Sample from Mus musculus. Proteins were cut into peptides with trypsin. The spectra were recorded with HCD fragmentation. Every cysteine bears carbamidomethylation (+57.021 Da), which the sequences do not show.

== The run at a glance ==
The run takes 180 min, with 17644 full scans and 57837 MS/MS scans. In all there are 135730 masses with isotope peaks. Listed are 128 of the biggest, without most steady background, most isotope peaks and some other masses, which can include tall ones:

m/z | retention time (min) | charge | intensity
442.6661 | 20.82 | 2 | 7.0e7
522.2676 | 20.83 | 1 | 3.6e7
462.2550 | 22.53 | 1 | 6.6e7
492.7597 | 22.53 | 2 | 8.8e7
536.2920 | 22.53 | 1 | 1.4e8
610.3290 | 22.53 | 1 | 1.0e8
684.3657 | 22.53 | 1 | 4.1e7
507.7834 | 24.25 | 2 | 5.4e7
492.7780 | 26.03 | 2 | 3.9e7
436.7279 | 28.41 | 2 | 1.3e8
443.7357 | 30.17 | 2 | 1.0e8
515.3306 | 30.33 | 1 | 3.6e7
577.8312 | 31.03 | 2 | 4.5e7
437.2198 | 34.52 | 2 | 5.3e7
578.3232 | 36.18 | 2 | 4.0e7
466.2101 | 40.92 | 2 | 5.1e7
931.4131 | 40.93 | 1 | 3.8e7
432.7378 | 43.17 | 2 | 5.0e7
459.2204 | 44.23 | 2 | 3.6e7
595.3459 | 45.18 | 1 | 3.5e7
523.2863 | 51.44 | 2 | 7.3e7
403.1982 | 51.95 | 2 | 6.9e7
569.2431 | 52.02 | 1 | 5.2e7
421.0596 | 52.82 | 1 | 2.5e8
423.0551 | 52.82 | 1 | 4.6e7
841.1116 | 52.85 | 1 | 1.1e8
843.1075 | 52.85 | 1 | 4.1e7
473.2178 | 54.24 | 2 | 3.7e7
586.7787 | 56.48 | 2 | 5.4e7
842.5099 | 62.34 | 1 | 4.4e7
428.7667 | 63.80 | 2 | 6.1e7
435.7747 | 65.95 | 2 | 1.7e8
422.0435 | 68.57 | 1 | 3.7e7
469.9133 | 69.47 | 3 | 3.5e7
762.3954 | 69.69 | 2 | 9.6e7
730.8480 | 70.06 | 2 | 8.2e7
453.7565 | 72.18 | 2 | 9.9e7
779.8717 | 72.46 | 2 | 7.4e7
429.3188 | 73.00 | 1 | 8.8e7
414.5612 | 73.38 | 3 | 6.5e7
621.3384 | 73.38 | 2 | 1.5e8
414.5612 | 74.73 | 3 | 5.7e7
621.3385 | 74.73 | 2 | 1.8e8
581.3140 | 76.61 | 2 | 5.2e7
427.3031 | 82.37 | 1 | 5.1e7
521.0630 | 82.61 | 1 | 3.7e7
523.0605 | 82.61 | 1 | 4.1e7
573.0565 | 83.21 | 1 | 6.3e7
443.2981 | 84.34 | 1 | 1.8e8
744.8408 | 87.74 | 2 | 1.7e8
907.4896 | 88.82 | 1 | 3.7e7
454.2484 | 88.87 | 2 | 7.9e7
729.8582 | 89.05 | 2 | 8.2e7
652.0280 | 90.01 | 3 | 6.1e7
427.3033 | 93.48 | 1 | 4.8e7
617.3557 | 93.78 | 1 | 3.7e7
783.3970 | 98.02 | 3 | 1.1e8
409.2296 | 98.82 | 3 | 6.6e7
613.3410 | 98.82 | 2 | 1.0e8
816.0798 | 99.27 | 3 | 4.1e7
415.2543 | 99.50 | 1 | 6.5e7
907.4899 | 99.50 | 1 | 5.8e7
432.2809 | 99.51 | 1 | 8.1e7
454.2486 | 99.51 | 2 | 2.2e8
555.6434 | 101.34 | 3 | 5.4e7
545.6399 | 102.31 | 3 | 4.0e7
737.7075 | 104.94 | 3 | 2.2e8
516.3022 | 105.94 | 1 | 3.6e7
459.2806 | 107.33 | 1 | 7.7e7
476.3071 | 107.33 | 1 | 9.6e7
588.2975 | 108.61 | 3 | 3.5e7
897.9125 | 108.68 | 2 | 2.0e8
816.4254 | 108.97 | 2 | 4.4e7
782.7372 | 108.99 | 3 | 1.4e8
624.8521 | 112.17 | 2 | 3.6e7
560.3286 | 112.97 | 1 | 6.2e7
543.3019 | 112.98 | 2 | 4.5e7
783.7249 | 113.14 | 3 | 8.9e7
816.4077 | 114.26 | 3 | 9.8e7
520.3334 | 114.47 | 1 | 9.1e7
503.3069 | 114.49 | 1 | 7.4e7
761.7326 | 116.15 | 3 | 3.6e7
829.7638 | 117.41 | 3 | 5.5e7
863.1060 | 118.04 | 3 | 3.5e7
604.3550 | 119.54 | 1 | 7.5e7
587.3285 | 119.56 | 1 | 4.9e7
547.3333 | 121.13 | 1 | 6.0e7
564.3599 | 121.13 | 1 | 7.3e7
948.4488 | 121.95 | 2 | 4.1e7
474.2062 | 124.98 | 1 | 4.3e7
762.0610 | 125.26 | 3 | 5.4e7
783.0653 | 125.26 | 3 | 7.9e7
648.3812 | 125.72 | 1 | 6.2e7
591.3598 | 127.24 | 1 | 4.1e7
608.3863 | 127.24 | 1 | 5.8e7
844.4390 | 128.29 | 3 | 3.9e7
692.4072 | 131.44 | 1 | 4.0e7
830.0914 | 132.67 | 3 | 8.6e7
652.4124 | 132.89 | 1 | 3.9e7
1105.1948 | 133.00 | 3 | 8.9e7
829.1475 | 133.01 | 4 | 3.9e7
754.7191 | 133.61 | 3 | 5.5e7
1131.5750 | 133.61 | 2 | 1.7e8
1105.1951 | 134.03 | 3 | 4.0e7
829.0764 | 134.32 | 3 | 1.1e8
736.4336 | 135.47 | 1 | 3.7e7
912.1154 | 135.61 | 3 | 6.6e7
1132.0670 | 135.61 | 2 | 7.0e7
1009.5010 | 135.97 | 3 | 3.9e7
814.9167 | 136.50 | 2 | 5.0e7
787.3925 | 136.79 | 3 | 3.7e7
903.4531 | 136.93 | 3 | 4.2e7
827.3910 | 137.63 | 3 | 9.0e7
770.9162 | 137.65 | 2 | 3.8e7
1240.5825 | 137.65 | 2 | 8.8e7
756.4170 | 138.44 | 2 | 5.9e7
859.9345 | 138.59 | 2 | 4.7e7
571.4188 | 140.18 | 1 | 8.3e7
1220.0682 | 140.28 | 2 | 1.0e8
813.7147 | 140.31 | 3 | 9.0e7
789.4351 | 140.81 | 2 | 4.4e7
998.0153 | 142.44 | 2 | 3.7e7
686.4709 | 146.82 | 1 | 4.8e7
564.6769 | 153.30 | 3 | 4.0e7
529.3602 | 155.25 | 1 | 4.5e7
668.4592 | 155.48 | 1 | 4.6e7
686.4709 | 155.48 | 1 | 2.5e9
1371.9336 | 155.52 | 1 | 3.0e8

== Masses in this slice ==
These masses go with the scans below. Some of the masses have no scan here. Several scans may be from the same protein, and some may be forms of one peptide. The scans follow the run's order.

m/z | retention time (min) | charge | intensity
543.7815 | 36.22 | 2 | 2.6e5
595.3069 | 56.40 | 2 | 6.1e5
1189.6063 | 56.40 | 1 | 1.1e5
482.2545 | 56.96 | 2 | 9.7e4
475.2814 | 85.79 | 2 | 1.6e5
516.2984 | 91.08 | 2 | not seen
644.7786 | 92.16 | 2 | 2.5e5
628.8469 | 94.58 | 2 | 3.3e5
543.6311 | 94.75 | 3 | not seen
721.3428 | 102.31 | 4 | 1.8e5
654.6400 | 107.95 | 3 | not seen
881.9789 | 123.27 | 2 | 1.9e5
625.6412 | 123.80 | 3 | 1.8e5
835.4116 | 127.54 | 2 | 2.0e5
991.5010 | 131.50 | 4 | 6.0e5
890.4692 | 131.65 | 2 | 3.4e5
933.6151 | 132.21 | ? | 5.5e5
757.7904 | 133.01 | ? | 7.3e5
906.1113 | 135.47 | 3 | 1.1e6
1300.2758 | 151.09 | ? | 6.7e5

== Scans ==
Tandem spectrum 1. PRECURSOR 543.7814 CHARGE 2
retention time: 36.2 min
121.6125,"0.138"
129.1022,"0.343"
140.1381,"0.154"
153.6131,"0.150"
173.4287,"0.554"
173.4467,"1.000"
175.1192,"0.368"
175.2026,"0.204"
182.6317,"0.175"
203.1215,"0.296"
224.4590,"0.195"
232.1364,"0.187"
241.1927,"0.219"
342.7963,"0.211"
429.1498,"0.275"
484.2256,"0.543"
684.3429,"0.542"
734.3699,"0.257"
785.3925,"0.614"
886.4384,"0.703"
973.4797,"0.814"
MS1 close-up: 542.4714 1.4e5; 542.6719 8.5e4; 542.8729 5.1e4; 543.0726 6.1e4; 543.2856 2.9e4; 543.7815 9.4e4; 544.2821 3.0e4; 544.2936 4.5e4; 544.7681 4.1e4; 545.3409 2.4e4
Peak labels: [(175.1192, "y1"), (484.2256, "y4"), (684.3429, "y6"), (785.3925, "y7"), (886.4384, "y8"), (973.4797, "y9")]
Leading candidate: ISTTSIHGDR
Assignment confidence: 0.99
Protein: ATP-dependent RNA helicase DDX4 (Ddx4, Q61496)

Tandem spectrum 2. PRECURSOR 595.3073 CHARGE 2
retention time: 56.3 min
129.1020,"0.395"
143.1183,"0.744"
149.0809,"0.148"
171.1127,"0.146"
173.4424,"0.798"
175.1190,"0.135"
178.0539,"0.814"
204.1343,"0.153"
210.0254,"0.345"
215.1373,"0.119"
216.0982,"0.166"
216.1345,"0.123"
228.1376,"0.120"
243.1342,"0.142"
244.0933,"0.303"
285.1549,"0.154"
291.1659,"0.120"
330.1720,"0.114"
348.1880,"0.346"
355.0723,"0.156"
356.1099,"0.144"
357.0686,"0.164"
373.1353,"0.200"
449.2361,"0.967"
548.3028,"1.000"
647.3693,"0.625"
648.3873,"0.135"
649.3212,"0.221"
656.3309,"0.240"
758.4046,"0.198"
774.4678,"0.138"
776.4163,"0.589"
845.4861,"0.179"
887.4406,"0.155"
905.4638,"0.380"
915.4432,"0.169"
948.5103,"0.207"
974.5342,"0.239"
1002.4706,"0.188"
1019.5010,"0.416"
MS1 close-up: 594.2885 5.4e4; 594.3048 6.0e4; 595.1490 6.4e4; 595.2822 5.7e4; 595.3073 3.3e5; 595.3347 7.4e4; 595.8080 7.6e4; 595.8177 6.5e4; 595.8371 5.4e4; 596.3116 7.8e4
Peak labels: [(129.1020, "y1-H2O"), (143.1183, "a2"), (171.1127, "b2"), (204.1343, "y2"), (216.0982, "int NE-CO"), (244.0933, "int NE"), (285.1549, "b3"), (291.1659, "y3"), (348.1880, "y4"), (373.1353, "int NEE"), (449.2361, "y5"), (548.3028, "y6"), (647.3693, "y7"), (758.4046, "y8-H2O"), (776.4163, "y8"), (887.4406, "y9-H2O"), (905.4638, "y9"), (1002.4706, "y10-NH3"), (1019.5010, "y10")]
Leading candidate: GLNEEVVTGSGK
Assignment confidence: 0.99
Protein: ATP-dependent RNA helicase DDX4 (Ddx4, Q61496)

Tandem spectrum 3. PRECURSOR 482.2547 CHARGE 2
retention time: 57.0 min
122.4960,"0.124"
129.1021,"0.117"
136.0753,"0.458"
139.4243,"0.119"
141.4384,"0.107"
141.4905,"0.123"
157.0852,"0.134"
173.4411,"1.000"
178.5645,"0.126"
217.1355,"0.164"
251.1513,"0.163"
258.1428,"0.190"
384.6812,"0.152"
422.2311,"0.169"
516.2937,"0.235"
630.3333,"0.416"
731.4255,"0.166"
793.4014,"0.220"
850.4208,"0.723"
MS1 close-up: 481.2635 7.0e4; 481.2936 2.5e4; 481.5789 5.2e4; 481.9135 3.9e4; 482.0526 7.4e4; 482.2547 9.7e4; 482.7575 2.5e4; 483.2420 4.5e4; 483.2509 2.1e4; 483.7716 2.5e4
Peak labels: [(136.0753, "Imm-Y"), (516.2937, "y4"), (630.3333, "y5"), (793.4014, "y6"), (850.4208, "y7")]
Leading candidate: LGYNLNNR
Assignment confidence: 0.99
Protein: L-amino-acid oxidase (Il4i1, O09046)

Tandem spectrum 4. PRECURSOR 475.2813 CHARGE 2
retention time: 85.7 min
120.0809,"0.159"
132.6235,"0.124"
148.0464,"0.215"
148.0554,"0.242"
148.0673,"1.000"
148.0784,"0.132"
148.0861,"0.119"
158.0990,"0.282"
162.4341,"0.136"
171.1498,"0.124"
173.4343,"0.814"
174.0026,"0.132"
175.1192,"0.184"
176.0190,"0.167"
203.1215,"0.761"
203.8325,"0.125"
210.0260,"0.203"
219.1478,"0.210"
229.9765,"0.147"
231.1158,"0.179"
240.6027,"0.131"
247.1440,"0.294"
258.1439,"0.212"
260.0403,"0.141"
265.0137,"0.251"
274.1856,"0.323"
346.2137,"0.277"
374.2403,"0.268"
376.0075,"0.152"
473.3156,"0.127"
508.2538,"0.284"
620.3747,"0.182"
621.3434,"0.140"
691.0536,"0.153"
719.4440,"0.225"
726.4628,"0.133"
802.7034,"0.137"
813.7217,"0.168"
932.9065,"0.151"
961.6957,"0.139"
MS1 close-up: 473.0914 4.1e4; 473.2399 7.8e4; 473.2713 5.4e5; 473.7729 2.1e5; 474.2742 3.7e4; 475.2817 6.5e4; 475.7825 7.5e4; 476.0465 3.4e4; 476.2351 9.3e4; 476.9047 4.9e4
Peak labels: [(120.0809, "Imm-F"), (203.1215, "a2"), (231.1158, "b2"), (258.1439, "y2-NH3"), (346.2137, "int VVF"), (374.2403, "y3"), (620.3747, "y5"), (719.4440, "y6")]
Leading candidate: MVVFVVQK
Assignment confidence: 0.95
Protein: Piwi-like protein 2 (Piwil2, Q8CDG1)

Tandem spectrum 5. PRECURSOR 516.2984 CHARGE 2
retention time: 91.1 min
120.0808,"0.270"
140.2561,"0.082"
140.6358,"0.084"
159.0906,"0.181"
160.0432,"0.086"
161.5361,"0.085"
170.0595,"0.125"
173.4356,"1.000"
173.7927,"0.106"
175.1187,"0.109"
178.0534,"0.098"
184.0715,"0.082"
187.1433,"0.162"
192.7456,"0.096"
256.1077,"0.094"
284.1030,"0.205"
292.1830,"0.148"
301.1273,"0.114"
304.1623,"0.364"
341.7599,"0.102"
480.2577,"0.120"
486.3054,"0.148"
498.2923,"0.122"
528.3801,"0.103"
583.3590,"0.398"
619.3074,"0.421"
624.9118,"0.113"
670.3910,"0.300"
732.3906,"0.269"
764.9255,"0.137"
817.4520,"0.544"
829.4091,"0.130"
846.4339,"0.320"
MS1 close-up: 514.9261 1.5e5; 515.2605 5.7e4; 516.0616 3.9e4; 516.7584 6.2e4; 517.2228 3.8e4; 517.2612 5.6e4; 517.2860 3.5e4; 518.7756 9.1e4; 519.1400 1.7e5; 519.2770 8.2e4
Peak labels: [(120.0808, "Imm-F"), (175.1187, "y1"), (187.1433, "a2"), (292.1830, "y5++"), (486.3054, "y4"), (583.3590, "y5"), (670.3910, "y6"), (817.4520, "y7")]
Leading candidate: ITFSPPLTR
Assignment confidence: 0.99
Protein: L-amino-acid oxidase (Il4i1, O09046)

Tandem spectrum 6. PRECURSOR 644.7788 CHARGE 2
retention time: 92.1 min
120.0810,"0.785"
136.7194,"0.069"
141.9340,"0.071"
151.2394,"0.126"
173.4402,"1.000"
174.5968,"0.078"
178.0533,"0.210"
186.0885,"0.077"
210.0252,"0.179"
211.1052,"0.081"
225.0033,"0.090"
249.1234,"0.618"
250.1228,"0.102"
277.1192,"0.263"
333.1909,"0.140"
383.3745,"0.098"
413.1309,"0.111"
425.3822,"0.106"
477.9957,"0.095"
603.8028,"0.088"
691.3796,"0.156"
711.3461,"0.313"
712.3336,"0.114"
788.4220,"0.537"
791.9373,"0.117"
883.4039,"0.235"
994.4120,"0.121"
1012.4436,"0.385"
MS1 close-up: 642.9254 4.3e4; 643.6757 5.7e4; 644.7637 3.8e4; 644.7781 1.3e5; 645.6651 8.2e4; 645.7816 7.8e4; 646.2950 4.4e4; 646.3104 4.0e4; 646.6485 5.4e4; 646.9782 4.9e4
Peak labels: [(120.0810, "Imm-F"), (249.1234, "a2"), (277.1192, "b2"), (333.1909, "y2"), (711.3461, "y6"), (883.4039, "y8"), (994.4120, "y9-H2O"), (1012.4436, "y9")]
Leading candidate: FEEGDSSGFWK
Assignment confidence: 0.90
Protein: ATP-dependent RNA helicase DDX4 (Ddx4, Q61496)

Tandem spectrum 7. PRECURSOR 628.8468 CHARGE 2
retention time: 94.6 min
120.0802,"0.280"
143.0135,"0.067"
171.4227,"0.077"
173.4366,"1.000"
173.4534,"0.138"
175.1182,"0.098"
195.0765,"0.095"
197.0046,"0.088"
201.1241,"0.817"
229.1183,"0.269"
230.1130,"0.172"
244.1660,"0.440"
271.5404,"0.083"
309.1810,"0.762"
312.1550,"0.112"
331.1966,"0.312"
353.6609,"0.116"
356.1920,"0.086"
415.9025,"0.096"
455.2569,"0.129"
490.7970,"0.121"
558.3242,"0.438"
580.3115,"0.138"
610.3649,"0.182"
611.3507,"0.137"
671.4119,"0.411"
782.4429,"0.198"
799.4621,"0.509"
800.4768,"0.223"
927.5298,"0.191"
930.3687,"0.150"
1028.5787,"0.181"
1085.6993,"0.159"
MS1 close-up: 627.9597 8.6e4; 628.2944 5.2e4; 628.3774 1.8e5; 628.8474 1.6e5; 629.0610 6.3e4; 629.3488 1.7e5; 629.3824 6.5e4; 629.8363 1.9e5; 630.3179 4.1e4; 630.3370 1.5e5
Peak labels: [(201.1241, "a2"), (229.1183, "b2"), (230.1130, "int TQ"), (244.1660, "y2"), (312.1550, "b3-H2O"), (331.1966, "y3"), (356.1920, "int QIN"), (455.2569, "y8-H2O++"), (558.3242, "y5"), (671.4119, "y6"), (782.4429, "y7-NH3"), (799.4621, "y7"), (927.5298, "y8"), (1028.5787, "y9")]
Leading candidate: DLTQQINLSPK
Assignment confidence: 0.99
Protein: Piwi-like protein 2 (Piwil2, Q8CDG1)

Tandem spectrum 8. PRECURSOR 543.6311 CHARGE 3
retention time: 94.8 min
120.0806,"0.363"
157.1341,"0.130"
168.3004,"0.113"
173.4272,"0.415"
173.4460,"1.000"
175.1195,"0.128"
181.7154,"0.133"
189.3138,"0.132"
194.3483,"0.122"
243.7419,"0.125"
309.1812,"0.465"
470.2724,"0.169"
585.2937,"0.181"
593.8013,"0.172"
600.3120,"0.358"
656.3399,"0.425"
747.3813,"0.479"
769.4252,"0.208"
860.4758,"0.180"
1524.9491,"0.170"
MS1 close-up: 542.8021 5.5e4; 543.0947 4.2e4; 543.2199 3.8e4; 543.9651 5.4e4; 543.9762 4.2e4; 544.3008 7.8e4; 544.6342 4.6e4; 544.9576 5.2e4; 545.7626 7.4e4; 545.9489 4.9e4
Peak labels: [(120.0806, "Imm-F"), (470.2724, "y4"), (585.2937, "y5"), (600.3120, "b6"), (656.3399, "y6"), (747.3813, "b7"), (769.4252, "y7"), (860.4758, "b8")]
Leading candidate: RTDGGLFLLADVSHK
Assignment confidence: 0.90
Protein: Piwi-like protein 2 (Piwil2, Q8CDG1)

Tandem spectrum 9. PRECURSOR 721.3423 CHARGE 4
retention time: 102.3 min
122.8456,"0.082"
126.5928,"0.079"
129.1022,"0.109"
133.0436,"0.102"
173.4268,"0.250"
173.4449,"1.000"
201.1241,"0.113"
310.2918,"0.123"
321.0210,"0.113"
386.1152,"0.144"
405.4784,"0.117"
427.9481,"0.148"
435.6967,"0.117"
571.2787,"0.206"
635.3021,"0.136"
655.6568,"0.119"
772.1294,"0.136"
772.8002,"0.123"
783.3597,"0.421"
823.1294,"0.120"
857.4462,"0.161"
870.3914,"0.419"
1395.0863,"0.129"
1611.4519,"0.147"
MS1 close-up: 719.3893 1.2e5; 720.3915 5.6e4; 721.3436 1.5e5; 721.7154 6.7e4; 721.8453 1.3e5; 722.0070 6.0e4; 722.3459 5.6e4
Peak labels: [(133.0436, "Imm-C(cam)"), (386.1152, "b4-NH3"), (435.6967, "y7++"), (571.2787, "y4"), (635.3021, "y11++"), (783.3597, "y6"), (870.3914, "y7")]
Leading candidate: QGCGIPTHYICVLNTANLSPDHMQR
Assignment confidence: 0.60
Runners-up: something unlisted 0.40
Protein: Piwi-like protein 2 (Piwil2, Q8CDG1), if the peptide is right

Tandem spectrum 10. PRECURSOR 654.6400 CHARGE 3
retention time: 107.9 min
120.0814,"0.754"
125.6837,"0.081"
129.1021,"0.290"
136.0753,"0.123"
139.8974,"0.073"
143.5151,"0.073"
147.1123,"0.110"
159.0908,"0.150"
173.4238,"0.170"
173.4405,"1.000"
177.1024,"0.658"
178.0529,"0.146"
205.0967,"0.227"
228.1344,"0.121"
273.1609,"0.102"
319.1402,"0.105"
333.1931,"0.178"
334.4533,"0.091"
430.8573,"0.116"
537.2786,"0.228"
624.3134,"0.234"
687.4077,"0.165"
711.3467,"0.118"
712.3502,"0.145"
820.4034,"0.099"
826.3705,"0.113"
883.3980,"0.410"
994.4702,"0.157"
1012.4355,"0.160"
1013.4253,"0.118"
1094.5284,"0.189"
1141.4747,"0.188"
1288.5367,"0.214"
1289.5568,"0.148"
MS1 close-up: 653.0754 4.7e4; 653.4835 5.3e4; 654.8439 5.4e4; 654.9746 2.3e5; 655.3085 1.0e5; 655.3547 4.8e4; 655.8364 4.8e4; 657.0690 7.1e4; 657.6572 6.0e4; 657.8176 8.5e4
Against scan 6, this peptide measures about 673.36 Da heavier. The peaks in common include scan 6's y2, y6, y8 and y9.
Peak labels: [(120.0814, "Imm-F"), (129.1021, "y1-H2O"), (147.1123, "y1"), (159.0908, "Imm-W"), (177.1024, "a2"), (205.0967, "b2"), (228.1344, "int LN"), (333.1931, "y2"), (537.2786, "y4"), (624.3134, "y5"), (711.3467, "y6"), (826.3705, "y7"), (883.3980, "y8"), (1012.4355, "y9"), (1141.4747, "y10"), (1288.5367, "y11")]
Leading candidate: GFLNNKFEEGDSSGFWK
Assignment confidence: 0.99
Protein: ATP-dependent RNA helicase DDX4 (Ddx4, Q61496)

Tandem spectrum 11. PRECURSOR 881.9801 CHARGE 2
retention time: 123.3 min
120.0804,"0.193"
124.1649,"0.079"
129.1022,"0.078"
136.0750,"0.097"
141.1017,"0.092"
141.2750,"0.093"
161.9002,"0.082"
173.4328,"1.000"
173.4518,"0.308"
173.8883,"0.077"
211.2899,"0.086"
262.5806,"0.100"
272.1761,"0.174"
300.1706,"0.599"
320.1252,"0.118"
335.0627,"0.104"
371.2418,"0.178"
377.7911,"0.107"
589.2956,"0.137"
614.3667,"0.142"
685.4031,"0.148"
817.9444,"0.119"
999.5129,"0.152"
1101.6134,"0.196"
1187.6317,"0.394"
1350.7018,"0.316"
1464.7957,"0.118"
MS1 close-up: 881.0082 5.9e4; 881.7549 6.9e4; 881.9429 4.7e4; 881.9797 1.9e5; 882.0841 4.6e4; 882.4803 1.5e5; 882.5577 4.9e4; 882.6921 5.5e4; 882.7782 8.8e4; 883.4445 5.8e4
Peak labels: [(136.0750, "Imm-Y"), (272.1761, "a2"), (300.1706, "b2"), (371.2418, "y3"), (614.3667, "y6"), (685.4031, "y7"), (1187.6317, "y12"), (1350.7018, "y13")]
Leading candidate: LWIYSTSNLASGVPVR
Assignment confidence: 0.90
Protein: a variant or close relative of Immunoglobulin kappa variable 4-57 (Igkv4-57, A0A0A6YYE7)

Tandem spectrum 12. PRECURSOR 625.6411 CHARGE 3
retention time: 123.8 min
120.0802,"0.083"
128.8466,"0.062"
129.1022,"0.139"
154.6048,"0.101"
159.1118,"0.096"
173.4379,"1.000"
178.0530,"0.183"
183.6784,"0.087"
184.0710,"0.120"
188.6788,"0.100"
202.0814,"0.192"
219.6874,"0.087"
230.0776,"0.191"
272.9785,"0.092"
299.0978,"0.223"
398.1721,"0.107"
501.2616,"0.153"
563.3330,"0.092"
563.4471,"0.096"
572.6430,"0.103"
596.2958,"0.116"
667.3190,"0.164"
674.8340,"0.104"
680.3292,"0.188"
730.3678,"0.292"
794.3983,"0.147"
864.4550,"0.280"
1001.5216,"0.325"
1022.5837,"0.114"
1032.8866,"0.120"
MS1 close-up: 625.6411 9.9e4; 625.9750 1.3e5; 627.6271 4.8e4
Peak labels: [(129.1022, "y1-H2O"), (202.0814, "a2"), (230.0776, "b2"), (299.0978, "b3-H2O"), (398.1721, "b4-H2O"), (501.2616, "y8++"), (680.3292, "y5"), (730.3678, "y12++"), (864.4550, "y7"), (1001.5216, "y8")]
Leading candidate: NDSVLDVMHAIYQQNK
Assignment confidence: 0.90
Protein: Piwi-like protein 2 (Piwil2, Q8CDG1)

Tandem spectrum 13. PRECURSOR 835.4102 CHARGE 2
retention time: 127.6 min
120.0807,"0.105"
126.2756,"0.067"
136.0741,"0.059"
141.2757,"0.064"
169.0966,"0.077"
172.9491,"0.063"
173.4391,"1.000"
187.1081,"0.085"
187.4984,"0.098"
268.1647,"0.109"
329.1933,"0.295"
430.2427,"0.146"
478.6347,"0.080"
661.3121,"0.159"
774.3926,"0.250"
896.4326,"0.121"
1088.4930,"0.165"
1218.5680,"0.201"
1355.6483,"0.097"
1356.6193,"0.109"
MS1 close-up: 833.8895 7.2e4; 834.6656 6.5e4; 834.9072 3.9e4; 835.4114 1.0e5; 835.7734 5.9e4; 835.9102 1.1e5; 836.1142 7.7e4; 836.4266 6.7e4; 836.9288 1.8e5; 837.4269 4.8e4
Peak labels: [(329.1933, "y3"), (430.2427, "y4"), (661.3121, "y6"), (774.3926, "y7"), (896.4326, "b8"), (1218.5680, "y11")]
Leading candidate: [-17.0265]-QIVQGCNILCATPGR
Assignment confidence: 0.90
Protein: ATP-dependent RNA helicase DDX4 (Ddx4, Q61496)

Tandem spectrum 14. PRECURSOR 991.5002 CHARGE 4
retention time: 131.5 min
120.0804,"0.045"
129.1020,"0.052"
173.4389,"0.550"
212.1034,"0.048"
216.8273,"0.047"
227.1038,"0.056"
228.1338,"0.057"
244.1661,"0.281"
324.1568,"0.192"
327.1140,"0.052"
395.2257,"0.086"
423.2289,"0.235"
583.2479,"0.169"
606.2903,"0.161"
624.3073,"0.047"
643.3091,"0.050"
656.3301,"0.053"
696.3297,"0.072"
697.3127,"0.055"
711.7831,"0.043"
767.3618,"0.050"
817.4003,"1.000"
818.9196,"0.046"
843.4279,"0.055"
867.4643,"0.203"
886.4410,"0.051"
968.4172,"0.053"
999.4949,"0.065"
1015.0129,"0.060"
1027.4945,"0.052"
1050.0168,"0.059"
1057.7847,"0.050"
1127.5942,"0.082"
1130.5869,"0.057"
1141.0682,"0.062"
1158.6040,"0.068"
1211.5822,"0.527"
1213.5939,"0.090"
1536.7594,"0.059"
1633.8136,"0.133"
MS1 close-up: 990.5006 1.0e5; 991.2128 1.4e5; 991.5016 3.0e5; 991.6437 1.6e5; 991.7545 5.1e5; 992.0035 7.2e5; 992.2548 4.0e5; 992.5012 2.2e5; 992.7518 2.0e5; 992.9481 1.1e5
Peak labels: [(129.1020, "y1-H2O"), (227.1038, "int EP"), (244.1661, "y2"), (324.1568, "int PPE"), (423.2289, "int PPEV"), (583.2479, "b6-H2O"), (606.2903, "y11++"), (624.3073, "int PENSPV"), (696.3297, "b7-H2O"), (697.3127, "b7-NH3"), (767.3618, "b8-H2O"), (817.4003, "y15++"), (867.4643, "y8"), (1015.0129, "b19++"), (1027.4945, "y9"), (1050.0168, "b20-NH3++"), (1211.5822, "y11"), (1536.7594, "y14"), (1633.8136, "y15")]
Leading candidate: EASQNALALVIHEPVNENVSLTPPEVPSCPENSPVPK
Assignment confidence: 0.60
Runners-up: something unlisted 0.40
Protein: Cysteine-rich perinuclear theca 12 (Cypt12, Q9DAR6), if the peptide is right

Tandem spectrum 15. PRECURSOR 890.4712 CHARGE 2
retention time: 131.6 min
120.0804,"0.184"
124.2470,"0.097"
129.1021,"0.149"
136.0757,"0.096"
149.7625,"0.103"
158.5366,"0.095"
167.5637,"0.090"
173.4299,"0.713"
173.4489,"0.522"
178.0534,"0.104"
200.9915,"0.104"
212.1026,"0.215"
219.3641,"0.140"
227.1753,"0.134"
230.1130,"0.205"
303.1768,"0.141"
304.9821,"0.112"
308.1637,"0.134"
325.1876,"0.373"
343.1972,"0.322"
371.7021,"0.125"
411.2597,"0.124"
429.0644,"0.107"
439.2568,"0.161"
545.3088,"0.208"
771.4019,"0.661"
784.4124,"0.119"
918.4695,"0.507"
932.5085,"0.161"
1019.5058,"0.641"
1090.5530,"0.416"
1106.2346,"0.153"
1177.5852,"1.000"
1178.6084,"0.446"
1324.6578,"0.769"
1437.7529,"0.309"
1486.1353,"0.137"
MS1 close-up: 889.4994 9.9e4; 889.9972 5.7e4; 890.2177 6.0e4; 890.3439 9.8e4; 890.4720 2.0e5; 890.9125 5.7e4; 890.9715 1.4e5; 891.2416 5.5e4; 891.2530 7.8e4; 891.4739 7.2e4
Peak labels: [(120.0804, "Imm-F"), (212.1026, "b2-H2O"), (227.1753, "int LL"), (230.1130, "b2"), (303.1768, "y2"), (325.1876, "b3-H2O"), (343.1972, "b3"), (439.2568, "b4-NH3"), (545.3088, "y4"), (771.4019, "y6"), (918.4695, "y7"), (1019.5058, "y8"), (1090.5530, "y9"), (1177.5852, "y10"), (1324.6578, "y11"), (1437.7529, "y12")]
Leading candidate: QTLLFSATFPEEIQR
Assignment confidence: 0.99
Protein: ATP-dependent RNA helicase DDX4 (Ddx4, Q61496)

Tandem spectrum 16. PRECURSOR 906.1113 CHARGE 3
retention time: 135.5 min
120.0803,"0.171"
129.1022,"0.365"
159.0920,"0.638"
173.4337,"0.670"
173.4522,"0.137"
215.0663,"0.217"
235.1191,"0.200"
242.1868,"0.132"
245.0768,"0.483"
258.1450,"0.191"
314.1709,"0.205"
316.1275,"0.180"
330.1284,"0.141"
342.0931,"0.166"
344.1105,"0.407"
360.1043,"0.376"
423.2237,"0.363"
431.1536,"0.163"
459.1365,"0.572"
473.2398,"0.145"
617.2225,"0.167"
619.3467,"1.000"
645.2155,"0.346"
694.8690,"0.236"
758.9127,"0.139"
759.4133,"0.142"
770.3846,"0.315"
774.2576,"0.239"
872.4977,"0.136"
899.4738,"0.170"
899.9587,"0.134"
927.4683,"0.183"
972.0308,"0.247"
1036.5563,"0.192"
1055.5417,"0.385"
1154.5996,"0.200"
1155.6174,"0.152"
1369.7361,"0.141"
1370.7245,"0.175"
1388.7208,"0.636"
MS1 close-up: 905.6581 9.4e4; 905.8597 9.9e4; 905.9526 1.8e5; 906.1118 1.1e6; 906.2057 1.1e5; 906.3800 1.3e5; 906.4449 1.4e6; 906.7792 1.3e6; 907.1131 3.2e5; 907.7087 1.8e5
Peak labels: [(120.0803, "Imm-F"), (129.1022, "y1-H2O"), (159.0920, "Imm-W"), (215.0663, "b2"), (235.1191, "int PH"), (242.1868, "int LK"), (245.0768, "int DE"), (258.1450, "y2-H2O"), (314.1709, "int AEI"), (316.1275, "int WE"), (330.1284, "int EAE"), (342.0931, "int DED-H2O"), (344.1105, "b3"), (360.1043, "int DED"), (423.2237, "y3"), (431.1536, "int EDW"), (459.1365, "b4"), (473.2398, "int PVFE"), (617.2225, "a5"), (619.3467, "y5"), (645.2155, "b5"), (694.8690, "y12++"), (758.9127, "y13++"), (759.4133, "y13++ M+1"), (774.2576, "b6"), (972.0308, "y17++"), (1036.5563, "y18++"), (1055.5417, "y9"), (1154.5996, "y10"), (1388.7208, "y12")]
Leading candidate: [+42.0106]-GDEDWEAEILKPHVSSYVPVFEK
Assignment confidence: 0.99
Protein: ATP-dependent RNA helicase DDX4 (Ddx4, Q61496)

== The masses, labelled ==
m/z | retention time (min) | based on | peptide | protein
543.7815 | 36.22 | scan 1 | ISTTSIHGDR | Ddx4
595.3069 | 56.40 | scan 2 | GLNEEVVTGSGK | Ddx4
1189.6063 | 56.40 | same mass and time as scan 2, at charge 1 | GLNEEVVTGSGK | Ddx4
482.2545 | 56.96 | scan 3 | LGYNLNNR | Il4i1
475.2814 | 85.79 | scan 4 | MVVFVVQK | Piwil2
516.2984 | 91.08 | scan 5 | ITFSPPLTR | Il4i1
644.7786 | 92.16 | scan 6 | FEEGDSSGFWK | Ddx4
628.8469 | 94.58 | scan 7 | DLTQQINLSPK | Piwil2
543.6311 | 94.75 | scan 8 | RTDGGLFLLADVSHK | Piwil2
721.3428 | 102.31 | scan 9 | QGCGIPTHYICVLNTANLSPDHMQR (uncertain) | Piwil2, if the peptide is right
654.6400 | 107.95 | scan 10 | GFLNNKFEEGDSSGFWK | Ddx4
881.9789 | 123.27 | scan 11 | LWIYSTSNLASGVPVR | a variant or close relative of Igkv4-57
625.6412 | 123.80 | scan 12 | NDSVLDVMHAIYQQNK | Piwil2
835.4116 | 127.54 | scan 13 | [-17.0265]-QIVQGCNILCATPGR | Ddx4
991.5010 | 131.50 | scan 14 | EASQNALALVIHEPVNENVSLTPPEVPSCPENSPVPK (uncertain) | Cypt12, if the peptide is right
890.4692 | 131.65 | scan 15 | QTLLFSATFPEEIQR | Ddx4
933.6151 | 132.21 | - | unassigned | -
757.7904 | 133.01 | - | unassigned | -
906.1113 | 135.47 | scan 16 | [+42.0106]-GDEDWEAEILKPHVSSYVPVFEK | Ddx4
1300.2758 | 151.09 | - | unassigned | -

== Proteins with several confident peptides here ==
- Scans 1, 2, 6, 10, 13, 15 and 16: 7 peptides of ATP-dependent RNA helicase DDX4 (Ddx4, Q61496). These scans cover residues 2-24, 70-86, 186-197, 384-398, 449-463 and 538-547 of its 702 residues.
- Scans 3 and 5: 2 peptides of L-amino-acid oxidase (Il4i1, O09046). These scans cover residues 165-172 and 327-335 of its 630 residues.
- Scans 4, 7, 8 and 12: 4 peptides of Piwi-like protein 2 (Piwil2, Q8CDG1). These scans cover residues 367-381, 385-400, 514-524 and 845-852 of its 971 residues. Scan 9 may belong here too.